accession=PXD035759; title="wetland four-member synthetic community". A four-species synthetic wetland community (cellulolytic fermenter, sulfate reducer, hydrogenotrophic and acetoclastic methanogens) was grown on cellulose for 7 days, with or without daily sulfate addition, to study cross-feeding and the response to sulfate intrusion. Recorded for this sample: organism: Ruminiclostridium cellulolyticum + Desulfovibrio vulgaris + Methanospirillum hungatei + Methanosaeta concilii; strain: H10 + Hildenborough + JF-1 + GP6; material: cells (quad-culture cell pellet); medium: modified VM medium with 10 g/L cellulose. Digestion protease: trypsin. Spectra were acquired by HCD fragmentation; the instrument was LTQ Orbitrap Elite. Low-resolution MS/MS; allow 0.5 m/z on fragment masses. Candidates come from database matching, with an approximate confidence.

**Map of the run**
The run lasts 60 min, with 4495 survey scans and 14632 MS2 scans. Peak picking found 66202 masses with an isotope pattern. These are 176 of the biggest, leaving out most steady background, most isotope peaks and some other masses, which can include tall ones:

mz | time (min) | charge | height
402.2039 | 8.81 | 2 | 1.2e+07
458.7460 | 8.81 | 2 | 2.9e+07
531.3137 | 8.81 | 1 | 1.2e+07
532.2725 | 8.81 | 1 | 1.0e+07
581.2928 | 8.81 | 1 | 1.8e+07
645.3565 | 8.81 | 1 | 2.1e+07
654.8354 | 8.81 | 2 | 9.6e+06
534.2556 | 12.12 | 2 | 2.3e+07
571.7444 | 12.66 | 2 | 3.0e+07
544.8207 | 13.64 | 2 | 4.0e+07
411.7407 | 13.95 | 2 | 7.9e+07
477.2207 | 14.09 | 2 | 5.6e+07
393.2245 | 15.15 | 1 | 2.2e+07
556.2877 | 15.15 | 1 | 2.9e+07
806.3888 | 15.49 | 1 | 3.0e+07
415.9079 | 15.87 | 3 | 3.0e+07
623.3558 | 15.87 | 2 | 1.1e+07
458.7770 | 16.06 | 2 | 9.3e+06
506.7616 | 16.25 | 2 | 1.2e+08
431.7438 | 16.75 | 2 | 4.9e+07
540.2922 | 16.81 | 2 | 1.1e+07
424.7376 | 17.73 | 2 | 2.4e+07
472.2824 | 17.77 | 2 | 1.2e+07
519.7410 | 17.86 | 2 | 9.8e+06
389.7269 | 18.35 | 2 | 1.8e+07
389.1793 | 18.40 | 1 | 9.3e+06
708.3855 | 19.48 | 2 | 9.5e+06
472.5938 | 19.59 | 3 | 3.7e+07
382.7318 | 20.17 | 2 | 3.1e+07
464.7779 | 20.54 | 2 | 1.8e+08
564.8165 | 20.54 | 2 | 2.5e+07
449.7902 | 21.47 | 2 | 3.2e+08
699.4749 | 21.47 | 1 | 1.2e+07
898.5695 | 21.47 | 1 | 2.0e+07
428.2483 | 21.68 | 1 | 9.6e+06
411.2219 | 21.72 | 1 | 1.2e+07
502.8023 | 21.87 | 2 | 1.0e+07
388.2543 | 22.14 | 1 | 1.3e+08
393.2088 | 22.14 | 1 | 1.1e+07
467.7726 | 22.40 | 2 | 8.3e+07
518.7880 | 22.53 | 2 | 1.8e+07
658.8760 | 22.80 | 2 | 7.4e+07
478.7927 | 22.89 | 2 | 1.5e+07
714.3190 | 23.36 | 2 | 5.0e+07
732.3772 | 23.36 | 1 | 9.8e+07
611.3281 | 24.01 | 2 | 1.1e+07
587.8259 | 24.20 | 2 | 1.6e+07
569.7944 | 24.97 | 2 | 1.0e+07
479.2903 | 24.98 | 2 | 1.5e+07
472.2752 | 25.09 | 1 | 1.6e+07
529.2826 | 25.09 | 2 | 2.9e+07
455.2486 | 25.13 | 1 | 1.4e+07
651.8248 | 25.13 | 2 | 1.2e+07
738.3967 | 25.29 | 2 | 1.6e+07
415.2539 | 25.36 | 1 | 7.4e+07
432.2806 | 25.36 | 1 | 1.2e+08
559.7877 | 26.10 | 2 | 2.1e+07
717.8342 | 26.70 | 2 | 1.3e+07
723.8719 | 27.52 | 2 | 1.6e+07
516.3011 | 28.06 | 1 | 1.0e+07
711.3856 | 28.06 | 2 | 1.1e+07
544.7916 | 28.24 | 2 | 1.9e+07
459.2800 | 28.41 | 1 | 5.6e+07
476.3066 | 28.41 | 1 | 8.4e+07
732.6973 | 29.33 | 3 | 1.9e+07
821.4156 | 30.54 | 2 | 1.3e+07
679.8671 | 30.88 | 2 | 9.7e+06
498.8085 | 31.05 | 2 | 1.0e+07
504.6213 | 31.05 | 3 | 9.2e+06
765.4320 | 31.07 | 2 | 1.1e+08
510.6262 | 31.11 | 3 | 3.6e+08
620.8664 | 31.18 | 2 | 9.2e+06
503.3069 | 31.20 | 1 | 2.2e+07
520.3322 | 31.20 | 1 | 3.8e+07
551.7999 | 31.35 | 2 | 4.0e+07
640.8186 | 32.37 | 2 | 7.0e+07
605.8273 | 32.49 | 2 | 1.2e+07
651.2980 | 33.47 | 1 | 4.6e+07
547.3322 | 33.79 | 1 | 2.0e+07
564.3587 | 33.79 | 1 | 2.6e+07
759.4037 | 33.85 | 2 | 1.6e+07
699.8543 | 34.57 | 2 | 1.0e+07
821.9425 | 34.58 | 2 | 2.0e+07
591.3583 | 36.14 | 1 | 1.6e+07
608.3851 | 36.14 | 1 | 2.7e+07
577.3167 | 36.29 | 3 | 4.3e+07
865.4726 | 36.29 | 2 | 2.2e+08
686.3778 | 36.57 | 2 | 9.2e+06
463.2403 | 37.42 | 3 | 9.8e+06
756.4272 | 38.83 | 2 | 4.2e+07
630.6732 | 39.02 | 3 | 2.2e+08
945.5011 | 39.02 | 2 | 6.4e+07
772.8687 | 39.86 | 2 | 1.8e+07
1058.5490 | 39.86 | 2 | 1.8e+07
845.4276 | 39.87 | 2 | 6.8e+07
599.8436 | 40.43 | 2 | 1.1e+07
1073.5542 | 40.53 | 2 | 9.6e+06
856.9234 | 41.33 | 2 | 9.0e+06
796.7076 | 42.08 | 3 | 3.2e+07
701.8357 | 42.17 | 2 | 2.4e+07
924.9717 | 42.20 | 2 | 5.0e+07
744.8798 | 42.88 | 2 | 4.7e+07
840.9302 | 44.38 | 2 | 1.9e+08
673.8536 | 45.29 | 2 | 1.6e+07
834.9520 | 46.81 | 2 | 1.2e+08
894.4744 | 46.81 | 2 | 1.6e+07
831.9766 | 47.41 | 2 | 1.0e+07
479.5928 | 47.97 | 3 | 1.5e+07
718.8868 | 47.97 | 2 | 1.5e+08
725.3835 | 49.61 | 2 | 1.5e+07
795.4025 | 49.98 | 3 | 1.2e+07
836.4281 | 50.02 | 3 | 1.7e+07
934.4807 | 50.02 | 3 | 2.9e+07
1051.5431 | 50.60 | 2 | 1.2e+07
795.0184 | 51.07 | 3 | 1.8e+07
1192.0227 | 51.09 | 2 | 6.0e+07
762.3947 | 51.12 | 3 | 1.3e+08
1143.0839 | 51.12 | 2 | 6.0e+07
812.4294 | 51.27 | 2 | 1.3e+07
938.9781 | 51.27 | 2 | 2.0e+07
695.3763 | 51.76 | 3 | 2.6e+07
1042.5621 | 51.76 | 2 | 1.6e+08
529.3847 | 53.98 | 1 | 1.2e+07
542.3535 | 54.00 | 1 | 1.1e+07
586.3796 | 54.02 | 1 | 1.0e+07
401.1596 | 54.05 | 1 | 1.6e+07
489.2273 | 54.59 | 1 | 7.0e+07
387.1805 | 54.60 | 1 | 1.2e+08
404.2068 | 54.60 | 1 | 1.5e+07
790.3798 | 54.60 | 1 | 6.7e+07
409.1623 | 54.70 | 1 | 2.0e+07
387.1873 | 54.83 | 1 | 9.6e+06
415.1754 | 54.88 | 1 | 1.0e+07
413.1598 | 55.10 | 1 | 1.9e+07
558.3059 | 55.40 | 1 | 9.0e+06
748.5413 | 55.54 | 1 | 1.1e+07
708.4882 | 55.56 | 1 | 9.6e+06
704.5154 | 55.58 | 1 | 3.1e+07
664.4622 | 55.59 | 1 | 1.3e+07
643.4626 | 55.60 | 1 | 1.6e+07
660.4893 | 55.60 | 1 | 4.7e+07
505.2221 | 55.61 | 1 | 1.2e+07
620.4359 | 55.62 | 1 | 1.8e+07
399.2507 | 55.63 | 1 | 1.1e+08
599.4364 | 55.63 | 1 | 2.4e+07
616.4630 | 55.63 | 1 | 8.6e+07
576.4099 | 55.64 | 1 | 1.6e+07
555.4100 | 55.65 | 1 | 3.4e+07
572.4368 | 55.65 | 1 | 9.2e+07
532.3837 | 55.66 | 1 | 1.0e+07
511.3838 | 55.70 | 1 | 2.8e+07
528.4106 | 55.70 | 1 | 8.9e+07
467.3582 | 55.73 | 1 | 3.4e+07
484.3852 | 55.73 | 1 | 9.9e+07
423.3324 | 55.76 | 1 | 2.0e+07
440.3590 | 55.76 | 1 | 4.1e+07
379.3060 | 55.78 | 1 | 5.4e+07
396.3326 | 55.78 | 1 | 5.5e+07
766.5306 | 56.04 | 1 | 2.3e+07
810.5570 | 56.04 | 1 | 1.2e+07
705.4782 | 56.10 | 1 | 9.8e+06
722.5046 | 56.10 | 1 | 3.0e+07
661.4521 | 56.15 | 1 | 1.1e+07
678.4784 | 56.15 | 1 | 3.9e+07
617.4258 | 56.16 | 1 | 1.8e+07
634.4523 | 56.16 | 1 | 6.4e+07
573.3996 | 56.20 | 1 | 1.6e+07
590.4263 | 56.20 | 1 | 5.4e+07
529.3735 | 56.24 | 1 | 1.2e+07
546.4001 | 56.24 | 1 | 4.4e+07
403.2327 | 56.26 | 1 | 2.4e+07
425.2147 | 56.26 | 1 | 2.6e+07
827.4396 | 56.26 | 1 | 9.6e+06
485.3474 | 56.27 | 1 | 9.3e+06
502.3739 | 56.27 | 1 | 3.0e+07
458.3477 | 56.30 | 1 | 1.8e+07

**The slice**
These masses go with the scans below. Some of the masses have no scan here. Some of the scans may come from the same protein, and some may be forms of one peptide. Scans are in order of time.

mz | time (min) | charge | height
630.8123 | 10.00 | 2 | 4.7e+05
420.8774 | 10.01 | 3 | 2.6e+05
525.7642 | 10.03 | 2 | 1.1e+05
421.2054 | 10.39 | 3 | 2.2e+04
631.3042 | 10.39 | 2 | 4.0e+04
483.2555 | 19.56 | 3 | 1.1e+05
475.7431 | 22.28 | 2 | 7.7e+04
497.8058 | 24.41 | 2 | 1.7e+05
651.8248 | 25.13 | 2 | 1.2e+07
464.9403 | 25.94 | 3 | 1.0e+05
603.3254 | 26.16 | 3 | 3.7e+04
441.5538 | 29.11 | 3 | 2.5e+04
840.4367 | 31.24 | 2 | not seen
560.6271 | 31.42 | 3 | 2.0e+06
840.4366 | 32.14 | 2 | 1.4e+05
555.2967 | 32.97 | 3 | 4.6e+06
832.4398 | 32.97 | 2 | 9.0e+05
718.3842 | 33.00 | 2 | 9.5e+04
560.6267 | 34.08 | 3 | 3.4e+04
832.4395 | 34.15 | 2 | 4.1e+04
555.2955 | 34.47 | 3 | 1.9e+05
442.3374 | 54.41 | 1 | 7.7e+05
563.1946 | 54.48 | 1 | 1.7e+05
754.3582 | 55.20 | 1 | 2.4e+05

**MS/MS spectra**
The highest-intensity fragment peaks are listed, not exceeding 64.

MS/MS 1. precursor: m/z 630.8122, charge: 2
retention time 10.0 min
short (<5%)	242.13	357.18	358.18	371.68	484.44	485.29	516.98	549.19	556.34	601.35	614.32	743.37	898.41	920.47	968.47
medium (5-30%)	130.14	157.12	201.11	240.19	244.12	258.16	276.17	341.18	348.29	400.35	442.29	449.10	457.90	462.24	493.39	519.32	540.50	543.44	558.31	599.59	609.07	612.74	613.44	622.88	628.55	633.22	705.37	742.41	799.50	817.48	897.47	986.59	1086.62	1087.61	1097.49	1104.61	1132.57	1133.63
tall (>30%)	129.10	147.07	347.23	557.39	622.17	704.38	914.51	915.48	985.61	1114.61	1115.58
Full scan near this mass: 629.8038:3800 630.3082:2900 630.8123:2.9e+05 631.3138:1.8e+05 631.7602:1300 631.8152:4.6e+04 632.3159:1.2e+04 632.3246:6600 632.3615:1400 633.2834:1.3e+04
Sequence: RALTDANGDAEK
Confidence in the match: secure
Peak identities:
129.10 → a1+
147.07 → y1+
258.16 → y2-H2O+
276.17 → y2+
341.18 → b3+
347.23 → y3+
400.35 → b8++
442.29 → b4+
457.90 → b9++
462.24 → y4+
493.39 → b10++
519.32 → y5+
557.39 → b5+
558.31 → b5+ isotope
622.17 → precursor-H2O++
628.55 → b6+
633.22 → y6+
704.38 → y7+
705.37 → y7+ isotope
742.41 → b7+
743.37 → b7+ isotope
799.50 → b8+
897.47 → b9-NH3+
898.41 → b9-NH3+ isotope
914.51 → b9+
915.48 → b9+ isotope
920.47 → y9+
968.47 → b10-NH3+
985.61 → b10+
986.59 → b10+ isotope
1086.62 → a11+ or y11-H2O+
1097.49 → b11-NH3+
1104.61 → y11+
1114.61 → b11+
1115.58 → b11+ isotope

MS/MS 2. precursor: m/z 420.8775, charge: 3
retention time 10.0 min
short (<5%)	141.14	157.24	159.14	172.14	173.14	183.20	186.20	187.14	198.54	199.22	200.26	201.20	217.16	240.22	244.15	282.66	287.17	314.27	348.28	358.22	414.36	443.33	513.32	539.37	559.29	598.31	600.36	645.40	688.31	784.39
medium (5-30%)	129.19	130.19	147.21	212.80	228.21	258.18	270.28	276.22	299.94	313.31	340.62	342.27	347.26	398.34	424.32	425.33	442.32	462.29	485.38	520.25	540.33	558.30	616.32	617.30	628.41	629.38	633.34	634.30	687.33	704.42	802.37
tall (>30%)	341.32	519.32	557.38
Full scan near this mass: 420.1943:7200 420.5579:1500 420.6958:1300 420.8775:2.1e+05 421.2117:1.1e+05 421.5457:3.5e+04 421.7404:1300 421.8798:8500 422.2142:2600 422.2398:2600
Same neutral mass as scan 1, in a different charge state and at about the same time. Recurring here: that scan's b6+, y1+, y2+, y3+, y4+, y5+, y6+ and y7+.
Sequence: RALTDANGDAEK
Confidence in the match: secure
Peak identities:
129.19 → a1+ or y1-H2O+
147.21 → y1+
228.21 → b2+
258.18 → y2-H2O+
276.22 → y2+
313.31 → a3+
341.32 → b3+
347.26 → y3+
424.32 → b4-H2O+
442.32 → b4+
443.33 → b4+ isotope
462.29 → y4+
519.32 → y5+
520.25 → y5+ isotope
539.37 → b5-H2O+
540.33 → b5-NH3+
557.38 → b5+
558.30 → b5+ isotope
616.32 → y6-NH3+
617.30 → y6-NH3+ isotope
628.41 → b6+
629.38 → b6+ isotope
633.34 → y6+
634.30 → y6+ isotope
687.33 → y7-NH3+
688.31 → y7-NH3+ isotope
704.42 → y7+

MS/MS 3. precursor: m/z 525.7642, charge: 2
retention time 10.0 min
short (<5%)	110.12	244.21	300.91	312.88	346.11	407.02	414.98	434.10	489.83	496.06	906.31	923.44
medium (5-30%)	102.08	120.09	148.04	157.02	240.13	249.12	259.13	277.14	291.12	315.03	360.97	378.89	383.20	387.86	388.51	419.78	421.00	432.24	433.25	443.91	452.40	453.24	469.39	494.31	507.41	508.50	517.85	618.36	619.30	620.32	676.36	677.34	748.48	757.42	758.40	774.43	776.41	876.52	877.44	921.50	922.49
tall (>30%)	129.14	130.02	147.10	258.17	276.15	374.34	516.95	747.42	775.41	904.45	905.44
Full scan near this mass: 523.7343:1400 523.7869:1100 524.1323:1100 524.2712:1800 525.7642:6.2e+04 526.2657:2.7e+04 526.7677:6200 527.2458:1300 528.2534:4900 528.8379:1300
Sequence: FERGEGVEK
Confidence in the match: secure
Peak identities:
129.14 → y1-H2O+
147.10 → y1+
249.12 → a2+
258.17 → y2-H2O+
276.15 → y2+
277.14 → b2+
378.89 → y7-H2O++
387.86 → y7++
432.24 → y4+
433.25 → b3+
434.10 → b3+ isotope
452.40 → y8++
516.95 → precursor-H2O++
618.36 → y6+
619.30 → b5+
620.32 → b5+ isotope
676.36 → b6+
677.34 → b6+ isotope
757.42 → b7-H2O+ or y7-NH3+
774.43 → y7+
775.41 → b7+
776.41 → b7+ isotope
904.45 → b8+
905.44 → b8+ isotope

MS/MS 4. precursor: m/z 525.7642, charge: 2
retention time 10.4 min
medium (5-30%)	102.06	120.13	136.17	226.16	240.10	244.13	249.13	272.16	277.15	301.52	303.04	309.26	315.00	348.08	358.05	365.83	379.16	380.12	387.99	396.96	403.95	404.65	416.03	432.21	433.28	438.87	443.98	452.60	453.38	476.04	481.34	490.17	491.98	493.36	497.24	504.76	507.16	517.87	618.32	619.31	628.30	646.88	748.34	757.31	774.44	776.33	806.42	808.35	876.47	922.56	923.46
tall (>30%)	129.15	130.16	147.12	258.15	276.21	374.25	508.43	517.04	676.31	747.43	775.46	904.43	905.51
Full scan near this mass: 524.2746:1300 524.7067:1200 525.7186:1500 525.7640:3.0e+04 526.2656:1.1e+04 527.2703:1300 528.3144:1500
The same precursor as scan 3 and at about the same time. Shared peaks include that scan's b6+, b7+, b8+, y1+, y2+, y4+, y6+ and y7+.
Sequence: FERGEGVEK
Confidence in the match: secure
Peak identities:
129.15 → y1-H2O+
147.12 → y1+
249.13 → a2+
258.15 → y2-H2O+
272.16 → y5-H2O++
276.21 → y2+
277.15 → b2+
432.21 → y4+
433.28 → b3+
490.17 → b4+
517.04 → precursor-H2O++
618.32 → y6+
619.31 → b5+
676.31 → b6+
757.31 → b7-H2O+ or y7-NH3+
774.44 → y7+
775.46 → b7+
776.33 → b7+ isotope
876.47 → a8+
904.43 → b8+
905.51 → b8+ isotope

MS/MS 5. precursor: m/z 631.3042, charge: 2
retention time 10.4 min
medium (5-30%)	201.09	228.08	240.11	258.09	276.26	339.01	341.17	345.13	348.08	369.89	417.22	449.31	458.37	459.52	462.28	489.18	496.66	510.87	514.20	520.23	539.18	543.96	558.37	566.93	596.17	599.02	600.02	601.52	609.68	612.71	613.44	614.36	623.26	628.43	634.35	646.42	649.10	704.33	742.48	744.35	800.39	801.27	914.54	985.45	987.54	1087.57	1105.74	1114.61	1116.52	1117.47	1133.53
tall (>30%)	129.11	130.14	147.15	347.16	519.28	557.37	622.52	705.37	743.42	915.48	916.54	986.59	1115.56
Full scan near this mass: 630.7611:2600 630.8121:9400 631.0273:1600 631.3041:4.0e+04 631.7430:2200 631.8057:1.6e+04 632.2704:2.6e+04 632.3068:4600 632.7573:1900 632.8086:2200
Compared with scan 2, the neutral mass is about 0.98 Da heavier. The peaks in common include that scan's b3+, b5+, b6+, y1+, y2+, y3+, y4+ and y5+.
Sequence: RALTDAN(+0.98)GDAEK
Confidence in the match: secure
Peak identities:
129.11 → a1+
147.15 → y1+
228.08 → b2+
276.26 → y2+
341.17 → b3+
347.16 → y3+
458.37 → b9++
462.28 → y4+
519.28 → y5+
520.23 → y5+ isotope
557.37 → b5+
558.37 → b5+ isotope
622.52 → precursor-H2O++
628.43 → b6+
634.35 → y6+
705.37 → y7+
743.42 → b7+
744.35 → b7+ isotope
800.39 → b8+
915.48 → b9+
916.54 → b9+ isotope
986.59 → b10+
987.54 → b10+ isotope
1087.57 → y11-H2O+ or a11+
1115.56 → b11+
1116.52 → b11+ isotope

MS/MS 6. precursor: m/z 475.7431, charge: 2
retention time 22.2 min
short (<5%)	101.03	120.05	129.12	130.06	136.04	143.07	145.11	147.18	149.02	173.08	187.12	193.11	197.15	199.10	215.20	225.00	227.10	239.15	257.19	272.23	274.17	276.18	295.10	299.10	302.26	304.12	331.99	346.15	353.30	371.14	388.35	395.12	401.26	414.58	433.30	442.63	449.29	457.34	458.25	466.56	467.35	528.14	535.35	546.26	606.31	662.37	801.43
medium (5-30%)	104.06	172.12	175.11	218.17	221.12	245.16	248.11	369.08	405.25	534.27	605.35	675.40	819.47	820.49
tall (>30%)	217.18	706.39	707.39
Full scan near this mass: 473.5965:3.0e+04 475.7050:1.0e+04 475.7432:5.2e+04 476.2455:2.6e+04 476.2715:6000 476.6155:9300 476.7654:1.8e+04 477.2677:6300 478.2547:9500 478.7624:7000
Sequence: MITAEMVR
Confidence in the match: secure
Peak identities:
175.11 → y1+
217.18 → a2+
227.10 → b2-H2O+
245.16 → b2+
257.19 → y2-NH3+
274.17 → y2+
346.15 → b3+
405.25 → y3+
534.27 → y4+
535.35 → y4+ isotope
546.26 → b5+
605.35 → y5+
606.31 → y5+ isotope
706.39 → y6+
707.39 → y6+ isotope
801.43 → y7-H2O+
819.47 → y7+
820.49 → y7+ isotope

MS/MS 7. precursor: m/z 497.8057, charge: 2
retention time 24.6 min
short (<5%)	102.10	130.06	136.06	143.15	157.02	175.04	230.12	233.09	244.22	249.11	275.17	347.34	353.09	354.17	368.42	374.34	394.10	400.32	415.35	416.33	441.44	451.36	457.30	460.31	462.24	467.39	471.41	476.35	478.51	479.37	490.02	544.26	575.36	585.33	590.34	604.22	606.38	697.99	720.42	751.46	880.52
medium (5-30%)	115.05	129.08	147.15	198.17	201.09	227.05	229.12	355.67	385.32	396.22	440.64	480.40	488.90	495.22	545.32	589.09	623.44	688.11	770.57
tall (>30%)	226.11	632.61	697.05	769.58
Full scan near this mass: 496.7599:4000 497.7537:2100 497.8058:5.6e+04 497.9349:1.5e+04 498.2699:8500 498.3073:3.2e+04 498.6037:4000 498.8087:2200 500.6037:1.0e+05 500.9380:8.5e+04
Sequence: unknown

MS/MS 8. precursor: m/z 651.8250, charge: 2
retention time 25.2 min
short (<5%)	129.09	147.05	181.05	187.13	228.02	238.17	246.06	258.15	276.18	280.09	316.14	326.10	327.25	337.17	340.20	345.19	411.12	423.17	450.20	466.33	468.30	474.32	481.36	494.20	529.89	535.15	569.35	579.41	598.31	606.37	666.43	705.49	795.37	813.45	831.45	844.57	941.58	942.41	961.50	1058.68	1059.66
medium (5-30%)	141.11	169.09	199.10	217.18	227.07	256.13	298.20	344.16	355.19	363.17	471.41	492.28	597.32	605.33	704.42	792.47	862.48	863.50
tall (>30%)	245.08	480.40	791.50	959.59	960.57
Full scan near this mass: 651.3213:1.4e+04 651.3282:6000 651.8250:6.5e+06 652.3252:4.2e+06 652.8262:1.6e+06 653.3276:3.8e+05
Sequence: EDVPASVIESEK
Confidence in the match: secure
Peak identities:
129.09 → y1-H2O+
147.05 → y1+
217.18 → a2+
227.07 → b2-H2O+
245.08 → b2+
276.18 → y2+
316.14 → a3+
326.10 → b3-H2O+
344.16 → b3+
363.17 → y3+
423.17 → b4-H2O+
471.41 → y9-H2O++
474.32 → y4-H2O+
480.40 → y9++
492.28 → y4+
529.89 → y10++
605.33 → y5+
606.37 → y5+ isotope
704.42 → y6+
705.49 → y6+ isotope
791.50 → y7+
792.47 → y7+ isotope
862.48 → y8+
863.50 → y8+ isotope
941.58 → y9-H2O+
959.59 → y9+
960.57 → y9+ isotope
1058.68 → y10+
1059.66 → y10+ isotope

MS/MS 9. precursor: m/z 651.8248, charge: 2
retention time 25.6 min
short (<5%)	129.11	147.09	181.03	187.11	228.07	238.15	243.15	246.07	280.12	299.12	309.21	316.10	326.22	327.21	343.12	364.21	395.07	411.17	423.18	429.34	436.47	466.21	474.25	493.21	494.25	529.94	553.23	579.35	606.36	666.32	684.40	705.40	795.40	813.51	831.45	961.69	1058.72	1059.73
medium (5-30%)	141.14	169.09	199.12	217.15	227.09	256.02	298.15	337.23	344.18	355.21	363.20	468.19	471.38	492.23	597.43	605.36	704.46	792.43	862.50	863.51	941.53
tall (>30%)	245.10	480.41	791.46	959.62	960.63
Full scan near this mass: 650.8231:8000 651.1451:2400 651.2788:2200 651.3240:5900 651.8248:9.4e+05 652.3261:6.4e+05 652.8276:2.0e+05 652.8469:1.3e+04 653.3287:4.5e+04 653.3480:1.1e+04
The same precursor as scan 8 and at about the same time. The peaks in common include that scan's y5+, y6+, y7+, y8+, y9+, y9++, y10+ and y10++.
Sequence: EDVPASVIESEK
Confidence in the match: secure
Peak identities:
147.09 → y1+
217.15 → a2+
227.09 → b2-H2O+
245.10 → b2+
316.10 → a3+
326.22 → b3-H2O+
344.18 → b3+
363.20 → y3+
364.21 → y3+ isotope
423.18 → b4-H2O+
471.38 → y9-H2O++
474.25 → y4-H2O+
480.41 → y9++
492.23 → y4+
493.21 → y4+ isotope
529.94 → y10++
605.36 → y5+
606.36 → y5+ isotope
704.46 → y6+
705.40 → y6+ isotope
791.46 → y7+
792.43 → y7+ isotope
862.50 → y8+
863.51 → y8+ isotope
941.53 → y9-H2O+
959.62 → y9+
960.63 → y9+ isotope
1058.72 → y10+
1059.73 → y10+ isotope

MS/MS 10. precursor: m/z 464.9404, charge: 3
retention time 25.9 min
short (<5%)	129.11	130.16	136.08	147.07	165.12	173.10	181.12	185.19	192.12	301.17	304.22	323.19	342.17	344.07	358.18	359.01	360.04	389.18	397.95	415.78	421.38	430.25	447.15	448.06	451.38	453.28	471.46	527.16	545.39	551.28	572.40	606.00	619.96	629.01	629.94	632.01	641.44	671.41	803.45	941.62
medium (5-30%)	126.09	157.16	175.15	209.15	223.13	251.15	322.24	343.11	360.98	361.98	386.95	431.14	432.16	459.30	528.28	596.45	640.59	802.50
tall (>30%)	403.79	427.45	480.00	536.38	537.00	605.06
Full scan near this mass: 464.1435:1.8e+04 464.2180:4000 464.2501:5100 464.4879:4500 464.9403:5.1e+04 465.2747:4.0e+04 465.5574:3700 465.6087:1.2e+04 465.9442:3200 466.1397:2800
Sequence: IAHIGENITIRR
Confidence in the match: secure
Peak identities:
175.15 → y1+
185.19 → b2+
209.15 → b4-H2O++
223.13 → y3++
304.22 → b3-H2O+
322.24 → b3+
386.95 → y6++
403.79 → y10+++
427.45 → y11+++
451.38 → y7++
480.00 → y8++
536.38 → y9++
545.39 → y4+
605.06 → y10++
640.59 → y11++

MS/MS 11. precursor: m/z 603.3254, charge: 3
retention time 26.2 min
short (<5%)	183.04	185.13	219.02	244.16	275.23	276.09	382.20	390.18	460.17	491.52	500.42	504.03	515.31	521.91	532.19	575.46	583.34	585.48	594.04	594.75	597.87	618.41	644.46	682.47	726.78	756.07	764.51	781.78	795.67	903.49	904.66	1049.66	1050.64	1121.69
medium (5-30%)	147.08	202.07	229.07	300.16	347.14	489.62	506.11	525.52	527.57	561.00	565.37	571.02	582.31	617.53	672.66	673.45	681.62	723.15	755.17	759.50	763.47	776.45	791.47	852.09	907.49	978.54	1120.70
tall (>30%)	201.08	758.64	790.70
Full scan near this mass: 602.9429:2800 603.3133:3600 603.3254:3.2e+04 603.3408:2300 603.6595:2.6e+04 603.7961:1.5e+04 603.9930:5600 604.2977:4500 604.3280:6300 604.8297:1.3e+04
Sequence: DIAM(+15.99)QIAASKPEYVKK
Confidence in the match: secure
Peak identities:
147.08 → y1+
201.08 → a2+
229.07 → b2+
275.23 → y2+
300.16 → b3+
382.20 → y6++
525.52 → y9++
527.57 → y14+++
561.00 → y10++
617.53 → y11++
681.62 → y12++
755.17 → y13++
758.64 → b14-H2O++
763.47 → y6+
764.51 → y6+ isotope
790.70 → y14++
978.54 → y8+
1049.66 → y9+
1050.64 → y9+ isotope
1120.70 → y10+
1121.69 → y10+ isotope

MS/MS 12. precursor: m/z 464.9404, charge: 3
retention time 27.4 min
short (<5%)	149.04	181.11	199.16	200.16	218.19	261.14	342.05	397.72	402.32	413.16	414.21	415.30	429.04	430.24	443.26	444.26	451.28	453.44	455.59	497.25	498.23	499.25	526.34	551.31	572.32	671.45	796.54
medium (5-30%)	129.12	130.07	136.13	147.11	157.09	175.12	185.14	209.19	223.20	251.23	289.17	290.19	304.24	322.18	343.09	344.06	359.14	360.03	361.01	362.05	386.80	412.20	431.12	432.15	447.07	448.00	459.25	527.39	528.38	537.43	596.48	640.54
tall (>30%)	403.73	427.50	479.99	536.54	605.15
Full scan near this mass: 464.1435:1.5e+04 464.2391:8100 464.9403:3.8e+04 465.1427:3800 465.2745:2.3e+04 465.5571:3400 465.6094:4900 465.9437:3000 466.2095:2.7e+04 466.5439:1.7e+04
The same precursor as scan 10. Recurring here: that scan's y6++, y7++, y8++, y9++, y10++, y10+++, y11++ and y11+++.
Sequence: IAHIGENITIRR
Confidence in the match: secure
Peak identities:
175.12 → y1+
185.14 → b2+
322.18 → b3+
386.80 → y6++
403.73 → y10+++
427.50 → y11+++
444.26 → y3+
451.28 → y7++
479.99 → y8++
536.54 → y9++
605.15 → y10++
640.54 → y11++

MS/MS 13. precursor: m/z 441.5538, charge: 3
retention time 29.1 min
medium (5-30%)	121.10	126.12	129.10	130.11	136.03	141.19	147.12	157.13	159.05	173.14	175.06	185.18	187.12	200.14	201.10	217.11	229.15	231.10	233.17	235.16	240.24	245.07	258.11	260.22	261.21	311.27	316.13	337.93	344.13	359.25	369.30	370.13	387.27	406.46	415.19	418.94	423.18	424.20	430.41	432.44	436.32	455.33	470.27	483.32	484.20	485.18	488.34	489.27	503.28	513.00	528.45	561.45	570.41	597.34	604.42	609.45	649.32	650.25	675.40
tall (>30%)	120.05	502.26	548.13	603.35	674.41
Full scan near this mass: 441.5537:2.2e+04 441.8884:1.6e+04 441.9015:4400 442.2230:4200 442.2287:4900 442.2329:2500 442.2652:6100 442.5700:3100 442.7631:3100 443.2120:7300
Sequence: KEEN(+0.98)FADEVLK
Confidence in the match: secure
Peak identities:
120.05 → imm F
129.10 → y1-H2O+
147.12 → y1+
258.11 → b2+
260.22 → y2+
337.93 → y6++
359.25 → y3+
387.27 → b3+
470.27 → y4-H2O+
484.20 → b4-H2O+
488.34 → y4+
489.27 → y4+ isotope
502.26 → b4+
503.28 → b4+ isotope
603.35 → y5+
604.42 → y5+ isotope
649.32 → b5+
650.25 → b5+ isotope
674.41 → y6+
675.40 → y6+ isotope

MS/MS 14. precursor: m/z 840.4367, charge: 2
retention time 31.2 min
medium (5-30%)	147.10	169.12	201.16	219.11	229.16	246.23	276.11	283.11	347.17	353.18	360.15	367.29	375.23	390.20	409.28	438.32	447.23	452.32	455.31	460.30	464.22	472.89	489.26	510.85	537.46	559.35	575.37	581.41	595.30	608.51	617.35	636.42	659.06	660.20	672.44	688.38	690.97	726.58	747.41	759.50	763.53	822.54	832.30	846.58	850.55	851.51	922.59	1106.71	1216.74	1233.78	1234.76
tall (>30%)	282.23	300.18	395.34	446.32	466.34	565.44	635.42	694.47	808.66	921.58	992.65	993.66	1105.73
Against scan 11, this peptide measures about 128.10 Da lighter. Shared peaks include that scan's b2+, b3+ and y1+. Moved by the same mass, divided by the ion's charge: scan 11's y6+ to 635.42 (y5+ here), y8+ to 850.55 (y7+ here), y9+ to 921.58 (y8+ here), y10+ to 992.65 (y9+ here), y13++ to 690.97 (y12++ here).
Sequence: DIAM(+15.99)QIAASKPEYVK
Confidence in the match: secure
Peak identities:
147.10 → y1+
201.16 → a2+
229.16 → b2+
246.23 → y2+
282.23 → b3-H2O+
300.18 → b3+
409.28 → y3+
447.23 → b4+
575.37 → b5+
617.35 → y11++ or y5-H2O+
635.42 → y5+
636.42 → y5+ isotope
688.38 → b6+
690.97 → y12++
726.58 → y13++
759.50 → b7+
763.53 → y6+
832.30 → precursor-NH3++
850.55 → y7+
851.51 → y7+ isotope
921.58 → y8+
922.59 → y8+ isotope
992.65 → y9+
993.66 → y9+ isotope
1105.73 → y10+
1106.71 → y10+ isotope
1216.74 → y11-NH3+
1233.78 → y11+
1234.76 → y11+ isotope

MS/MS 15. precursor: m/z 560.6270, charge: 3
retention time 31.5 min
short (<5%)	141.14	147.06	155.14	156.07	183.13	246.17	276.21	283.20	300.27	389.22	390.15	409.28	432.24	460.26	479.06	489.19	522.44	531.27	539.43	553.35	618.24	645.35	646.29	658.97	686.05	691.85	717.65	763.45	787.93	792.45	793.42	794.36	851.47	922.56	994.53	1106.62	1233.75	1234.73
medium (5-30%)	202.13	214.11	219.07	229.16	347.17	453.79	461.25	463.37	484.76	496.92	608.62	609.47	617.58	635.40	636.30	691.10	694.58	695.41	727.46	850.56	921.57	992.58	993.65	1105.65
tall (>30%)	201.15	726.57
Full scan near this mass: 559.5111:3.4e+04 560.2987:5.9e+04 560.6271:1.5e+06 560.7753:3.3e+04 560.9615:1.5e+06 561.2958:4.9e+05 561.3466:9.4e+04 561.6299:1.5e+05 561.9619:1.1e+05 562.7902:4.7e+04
Same neutral mass as scan 14, at another charge and at about the same time. Shared peaks include scan 14's y6+, y7+, y8+, y9+, y10+, y11+, y12++ and y13++.
Sequence: DIAM(+15.99)QIAASKPEYVK
Confidence in the match: secure
Peak identities:
147.06 → y1+
201.15 → a2+
229.16 → b2+
246.17 → y2+
300.27 → b3+
409.28 → y3+
461.25 → y8++ or y12+++
484.76 → y13+++
496.92 → y9++
553.35 → y10++
608.62 → y11-H2O++
617.58 → y11++
635.40 → y5+
691.10 → y12++
726.57 → y13++
763.45 → y6+
850.56 → y7+
851.47 → y7+ isotope
921.57 → y8+
922.56 → y8+ isotope
992.58 → y9+
993.65 → y9+ isotope
1105.65 → y10+
1106.62 → y10+ isotope
1233.75 → y11+
1234.73 → y11+ isotope

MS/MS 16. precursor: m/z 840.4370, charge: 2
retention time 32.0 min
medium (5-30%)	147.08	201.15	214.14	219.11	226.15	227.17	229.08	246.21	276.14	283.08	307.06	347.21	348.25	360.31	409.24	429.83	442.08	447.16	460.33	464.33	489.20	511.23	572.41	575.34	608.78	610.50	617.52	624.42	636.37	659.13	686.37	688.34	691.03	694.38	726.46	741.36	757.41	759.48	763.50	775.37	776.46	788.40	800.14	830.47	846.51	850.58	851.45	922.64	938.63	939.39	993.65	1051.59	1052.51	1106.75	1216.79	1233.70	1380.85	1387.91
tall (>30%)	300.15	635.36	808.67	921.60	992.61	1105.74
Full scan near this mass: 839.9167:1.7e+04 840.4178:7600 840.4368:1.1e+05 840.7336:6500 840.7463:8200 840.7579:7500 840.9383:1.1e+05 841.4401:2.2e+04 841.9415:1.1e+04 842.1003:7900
The same neutral mass as scan 15, in a different charge state and at about the same time. The peaks in common include that scan's y6+, y7+, y8+, y9+, y10+, y11+, y12++ and y13++.
Sequence: DIAM(+15.99)QIAASKPEYVK
Confidence in the match: secure
Peak identities:
147.08 → y1+
201.15 → a2+
229.08 → b2+
246.21 → y2+
283.08 → b3-NH3+
300.15 → b3+
409.24 → y3+
447.16 → b4+
575.34 → b5+
635.36 → y5+
636.37 → y5+ isotope
688.34 → b6+
691.03 → y12++
726.46 → y13++
741.36 → b7-H2O+
759.48 → b7+
763.50 → y6+
830.47 → b8+
850.58 → y7+
851.45 → y7+ isotope
921.60 → y8+
922.64 → y8+ isotope
992.61 → y9+
993.65 → y9+ isotope
1105.74 → y10+
1106.75 → y10+ isotope
1216.79 → y11-NH3+
1233.70 → y11+
1380.85 → y12+

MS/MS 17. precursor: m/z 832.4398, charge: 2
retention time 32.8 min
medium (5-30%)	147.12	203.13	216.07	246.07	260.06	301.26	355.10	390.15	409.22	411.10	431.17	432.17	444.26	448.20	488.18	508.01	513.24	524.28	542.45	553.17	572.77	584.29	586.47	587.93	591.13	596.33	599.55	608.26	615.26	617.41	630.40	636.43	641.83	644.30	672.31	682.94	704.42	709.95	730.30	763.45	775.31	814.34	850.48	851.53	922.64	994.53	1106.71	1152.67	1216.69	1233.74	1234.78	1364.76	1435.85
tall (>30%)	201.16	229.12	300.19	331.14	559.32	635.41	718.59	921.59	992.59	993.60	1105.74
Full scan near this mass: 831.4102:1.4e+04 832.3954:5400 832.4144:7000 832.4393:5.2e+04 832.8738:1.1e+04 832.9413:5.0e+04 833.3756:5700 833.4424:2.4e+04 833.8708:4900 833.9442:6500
Against scan 14, this peptide measures about 15.99 Da lighter. Shared peaks include scan 14's y3+, y5+, y6+, y7+, y8+, y9+, y10+ and y11+. Shifted by that mass, divided by the ion's charge: scan 14's b4+ to 431.17, b5+ to 559.32, b6+ to 672.31, y12++ to 682.94, y13++ to 718.59.
Sequence: DIAMQIAASKPEYVK
Confidence in the match: secure
Peak identities:
147.12 → y1+
201.16 → a2+
229.12 → b2+
246.07 → y2+
300.19 → b3+
409.22 → y3+
431.17 → b4+
432.17 → b4+ isotope
559.32 → b5+
617.41 → y5-H2O+ or y11++
635.41 → y5+
636.43 → y5+ isotope
644.30 → a6+
672.31 → b6+
682.94 → y12++
718.59 → y13++
763.45 → y6+
814.34 → b8+
850.48 → y7+
851.53 → y7+ isotope
921.59 → y8+
922.64 → y8+ isotope
992.59 → y9+
993.60 → y9+ isotope
1105.74 → y10+
1106.71 → y10+ isotope
1216.69 → y11-NH3+
1233.74 → y11+
1234.78 → y11+ isotope
1364.76 → y12+
1435.85 → y13+

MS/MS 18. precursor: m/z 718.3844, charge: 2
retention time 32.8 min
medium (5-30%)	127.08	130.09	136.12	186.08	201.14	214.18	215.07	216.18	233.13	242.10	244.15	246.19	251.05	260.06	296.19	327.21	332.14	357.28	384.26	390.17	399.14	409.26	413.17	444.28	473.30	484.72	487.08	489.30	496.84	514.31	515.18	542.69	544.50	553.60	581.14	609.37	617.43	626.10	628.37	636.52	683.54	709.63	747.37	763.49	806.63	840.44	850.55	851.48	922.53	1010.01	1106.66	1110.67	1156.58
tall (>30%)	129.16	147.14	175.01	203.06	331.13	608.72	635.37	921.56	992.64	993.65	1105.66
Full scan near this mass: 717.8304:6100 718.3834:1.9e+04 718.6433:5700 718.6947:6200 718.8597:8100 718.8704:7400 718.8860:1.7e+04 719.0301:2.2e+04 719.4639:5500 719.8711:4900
Relative to scan 17, this peptide measures about 228.11 Da lighter. The two peak together, so the shorter may have broken off the longer in the ion source. Recurring here: that scan's y2+, y3+, y5+, y6+, y7+, y8+, y9+ and y10+. Shifted by that mass: scan 17's b4+ to 203.06 (b2+ here), b5+ to 331.13 (b3+ here), b6+ to 444.28 (b4+ here).
Sequence: AMQIAASKPEYVK
Confidence in the match: secure
Peak identities:
129.16 → y1-H2O+
136.12 → imm Y
147.14 → y1+
175.01 → a2+
203.06 → b2+
246.19 → y2+
331.13 → b3+
409.26 → y3+
444.28 → b4+
496.84 → y9++
514.31 → b10++
515.18 → b5+
553.60 → y10++
617.43 → y11++ or y5-H2O+
635.37 → y5+
636.52 → y5+ isotope
709.63 → precursor-H2O++
763.49 → y6+
850.55 → y7+
851.48 → y7+ isotope
921.56 → y8+
922.53 → y8+ isotope
992.64 → y9+
993.65 → y9+ isotope
1105.66 → y10+
1106.66 → y10+ isotope

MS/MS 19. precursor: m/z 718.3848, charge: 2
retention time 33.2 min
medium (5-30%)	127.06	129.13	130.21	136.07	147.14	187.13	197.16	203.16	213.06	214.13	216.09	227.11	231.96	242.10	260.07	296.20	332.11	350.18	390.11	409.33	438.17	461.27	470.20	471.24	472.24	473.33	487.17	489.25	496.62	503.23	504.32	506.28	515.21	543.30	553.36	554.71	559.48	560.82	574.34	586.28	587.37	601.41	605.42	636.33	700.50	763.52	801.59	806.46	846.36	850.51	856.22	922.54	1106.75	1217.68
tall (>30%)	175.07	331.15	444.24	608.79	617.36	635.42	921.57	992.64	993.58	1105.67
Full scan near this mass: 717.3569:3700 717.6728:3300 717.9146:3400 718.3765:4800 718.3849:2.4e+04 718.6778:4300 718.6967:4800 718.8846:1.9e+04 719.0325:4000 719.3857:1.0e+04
The same precursor as scan 18 and at about the same time. The peaks in common include that scan's y3+, y5+, y6+, y7+, y8+, y9+, y10+ and y10++.
Sequence: AMQIAASKPEYVK
Confidence in the match: secure
Peak identities:
129.13 → y1-H2O+
136.07 → imm Y
147.14 → y1+
175.07 → a2+
203.16 → b2+
331.15 → b3+
409.33 → y3+
444.24 → b4+
461.27 → y8++
515.21 → b5+
553.36 → y10++
586.28 → b6+
617.36 → y11++ or y5-H2O+
635.42 → y5+
636.33 → y5+ isotope
763.52 → y6+
801.59 → b8+
850.51 → y7+
921.57 → y8+
922.54 → y8+ isotope
992.64 → y9+
993.58 → y9+ isotope
1105.67 → y10+
1106.75 → y10+ isotope

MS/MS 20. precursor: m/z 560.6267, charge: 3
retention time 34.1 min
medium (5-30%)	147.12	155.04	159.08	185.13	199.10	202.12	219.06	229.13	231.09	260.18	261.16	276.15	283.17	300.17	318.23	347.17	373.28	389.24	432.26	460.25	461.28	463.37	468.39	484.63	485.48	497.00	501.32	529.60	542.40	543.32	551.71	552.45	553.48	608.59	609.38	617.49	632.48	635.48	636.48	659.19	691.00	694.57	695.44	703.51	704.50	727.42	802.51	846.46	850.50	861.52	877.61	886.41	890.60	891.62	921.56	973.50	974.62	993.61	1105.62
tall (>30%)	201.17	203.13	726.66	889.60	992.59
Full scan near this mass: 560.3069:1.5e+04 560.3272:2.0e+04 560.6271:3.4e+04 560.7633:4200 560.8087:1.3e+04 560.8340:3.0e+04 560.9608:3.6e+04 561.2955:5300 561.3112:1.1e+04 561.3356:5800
Same neutral mass as scan 14, at another charge, but 3 min later. Shared peaks include scan 14's y1+, y5+, y7+, y8+, y9+, y10+, y12++ and y13++.
Sequence: DIAM(+15.99)QIAASKPEYVK
Confidence in the match: secure
Peak identities:
147.12 → y1+
201.17 → a2+
229.13 → b2+
300.17 → b3+
318.23 → y5++
461.28 → y8++
484.63 → y13+++
497.00 → y9++
608.59 → y11-H2O++
617.49 → y11++
635.48 → y5+
691.00 → y12++
726.66 → y13++
850.50 → y7+
921.56 → y8+
992.59 → y9+
993.61 → y9+ isotope
1105.62 → y10+

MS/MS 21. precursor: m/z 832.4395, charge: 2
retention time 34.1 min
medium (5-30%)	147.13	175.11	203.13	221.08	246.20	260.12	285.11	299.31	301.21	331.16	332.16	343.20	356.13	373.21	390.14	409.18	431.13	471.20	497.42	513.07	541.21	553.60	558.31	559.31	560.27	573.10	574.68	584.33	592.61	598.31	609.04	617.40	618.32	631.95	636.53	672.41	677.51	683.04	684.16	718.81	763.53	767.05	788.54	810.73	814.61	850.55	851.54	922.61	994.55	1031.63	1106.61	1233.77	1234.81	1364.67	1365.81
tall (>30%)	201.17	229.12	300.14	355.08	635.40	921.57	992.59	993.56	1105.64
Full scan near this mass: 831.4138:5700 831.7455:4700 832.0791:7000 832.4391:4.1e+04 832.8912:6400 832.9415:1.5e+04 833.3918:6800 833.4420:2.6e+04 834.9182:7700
The same precursor as scan 17. The peaks in common include that scan's y6+, y7+, y8+, y9+, y10+, y11+, y12+ and y12++.
Sequence: DIAMQIAASKPEYVK
Confidence in the match: secure
Peak identities:
147.13 → y1+
201.17 → a2+
229.12 → b2+
246.20 → y2+
300.14 → b3+
409.18 → y3+
431.13 → b4+
541.21 → b5-H2O+
553.60 → y10++
559.31 → b5+
617.40 → y5-H2O+ or y11++
635.40 → y5+
672.41 → b6+
683.04 → y12++
763.53 → y6+
814.61 → b8+
850.55 → y7+
921.57 → y8+
922.61 → y8+ isotope
992.59 → y9+
1105.64 → y10+
1106.61 → y10+ isotope
1233.77 → y11+
1364.67 → y12+
1365.81 → y12+ isotope

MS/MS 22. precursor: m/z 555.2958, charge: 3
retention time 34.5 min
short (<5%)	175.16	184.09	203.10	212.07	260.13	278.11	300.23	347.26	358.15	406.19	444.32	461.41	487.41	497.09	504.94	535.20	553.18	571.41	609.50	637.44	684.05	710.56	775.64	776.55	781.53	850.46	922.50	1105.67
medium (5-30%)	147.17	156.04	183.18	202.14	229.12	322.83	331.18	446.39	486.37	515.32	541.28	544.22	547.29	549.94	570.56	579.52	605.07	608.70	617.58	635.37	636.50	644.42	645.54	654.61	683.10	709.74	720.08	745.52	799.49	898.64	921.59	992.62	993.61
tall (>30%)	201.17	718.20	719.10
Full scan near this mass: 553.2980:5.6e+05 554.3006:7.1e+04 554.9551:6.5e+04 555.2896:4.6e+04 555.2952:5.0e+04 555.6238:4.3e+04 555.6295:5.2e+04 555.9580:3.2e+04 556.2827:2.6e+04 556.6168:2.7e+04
The same neutral mass as scan 17, at another charge, but 2 min later. The peaks in common include scan 17's y1+, y5+, y7+, y8+, y9+, y10+, y12++ and y13++.
Sequence: DIAMQIAASKPEYVK
Confidence in the match: secure
Peak identities:
147.17 → y1+
201.17 → a2+
229.12 → b2+
300.23 → b3+
461.41 → y8++
497.09 → y9++
515.32 → b10++
541.28 → b5-H2O+
608.70 → y11-H2O++ or y11-NH3++
617.58 → y11++
635.37 → y5+
644.42 → a6+
683.10 → y12++
718.20 → y13++
745.52 → y6-H2O+
850.46 → y7+
921.59 → y8+
922.50 → y8+ isotope
992.62 → y9+
1105.67 → y10+

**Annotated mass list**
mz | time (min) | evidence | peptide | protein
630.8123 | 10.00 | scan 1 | RALTDANGDAEK | tsf
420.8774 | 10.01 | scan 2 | RALTDANGDAEK | tsf
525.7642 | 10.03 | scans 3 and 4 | FERGEGVEK | tsf
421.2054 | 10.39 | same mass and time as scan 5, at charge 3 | RALTDAN(+0.98)GDAEK | tsf
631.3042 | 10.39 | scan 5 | RALTDAN(+0.98)GDAEK | tsf
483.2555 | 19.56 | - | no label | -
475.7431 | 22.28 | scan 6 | MITAEMVR | tsf
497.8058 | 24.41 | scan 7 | no label | -
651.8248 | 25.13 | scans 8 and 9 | EDVPASVIESEK | tsf
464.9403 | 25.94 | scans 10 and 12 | IAHIGENITIRR | tsf
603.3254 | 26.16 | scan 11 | DIAM(+15.99)QIAASKPEYVKK | tsf
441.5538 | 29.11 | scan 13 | KEEN(+0.98)FADEVLK | tsf
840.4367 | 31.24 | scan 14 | DIAM(+15.99)QIAASKPEYVK | tsf
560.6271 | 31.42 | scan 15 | DIAM(+15.99)QIAASKPEYVK | tsf
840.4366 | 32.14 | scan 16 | DIAM(+15.99)QIAASKPEYVK | tsf
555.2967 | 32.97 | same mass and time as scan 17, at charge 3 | DIAMQIAASKPEYVK | tsf
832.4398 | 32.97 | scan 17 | DIAMQIAASKPEYVK | tsf
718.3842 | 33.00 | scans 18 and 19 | AMQIAASKPEYVK | tsf
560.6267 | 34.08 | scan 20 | DIAM(+15.99)QIAASKPEYVK | tsf
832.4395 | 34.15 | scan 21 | DIAMQIAASKPEYVK | tsf
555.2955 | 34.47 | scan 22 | DIAMQIAASKPEYVK | tsf
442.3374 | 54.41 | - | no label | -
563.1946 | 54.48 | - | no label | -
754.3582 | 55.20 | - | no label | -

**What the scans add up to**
- Scans 1, 2, 3, 4, 5, 6, 8, 9, 10, 11, 12, 13, 14, 15, 16, 17, 18, 19, 20, 21 and 22: 9 peptides of Elongation factor Ts (tsf, B8I6D3). These scans cover residues 1-8, 23-34, 95-122, 177-188 and 192-211 of its 215 residues.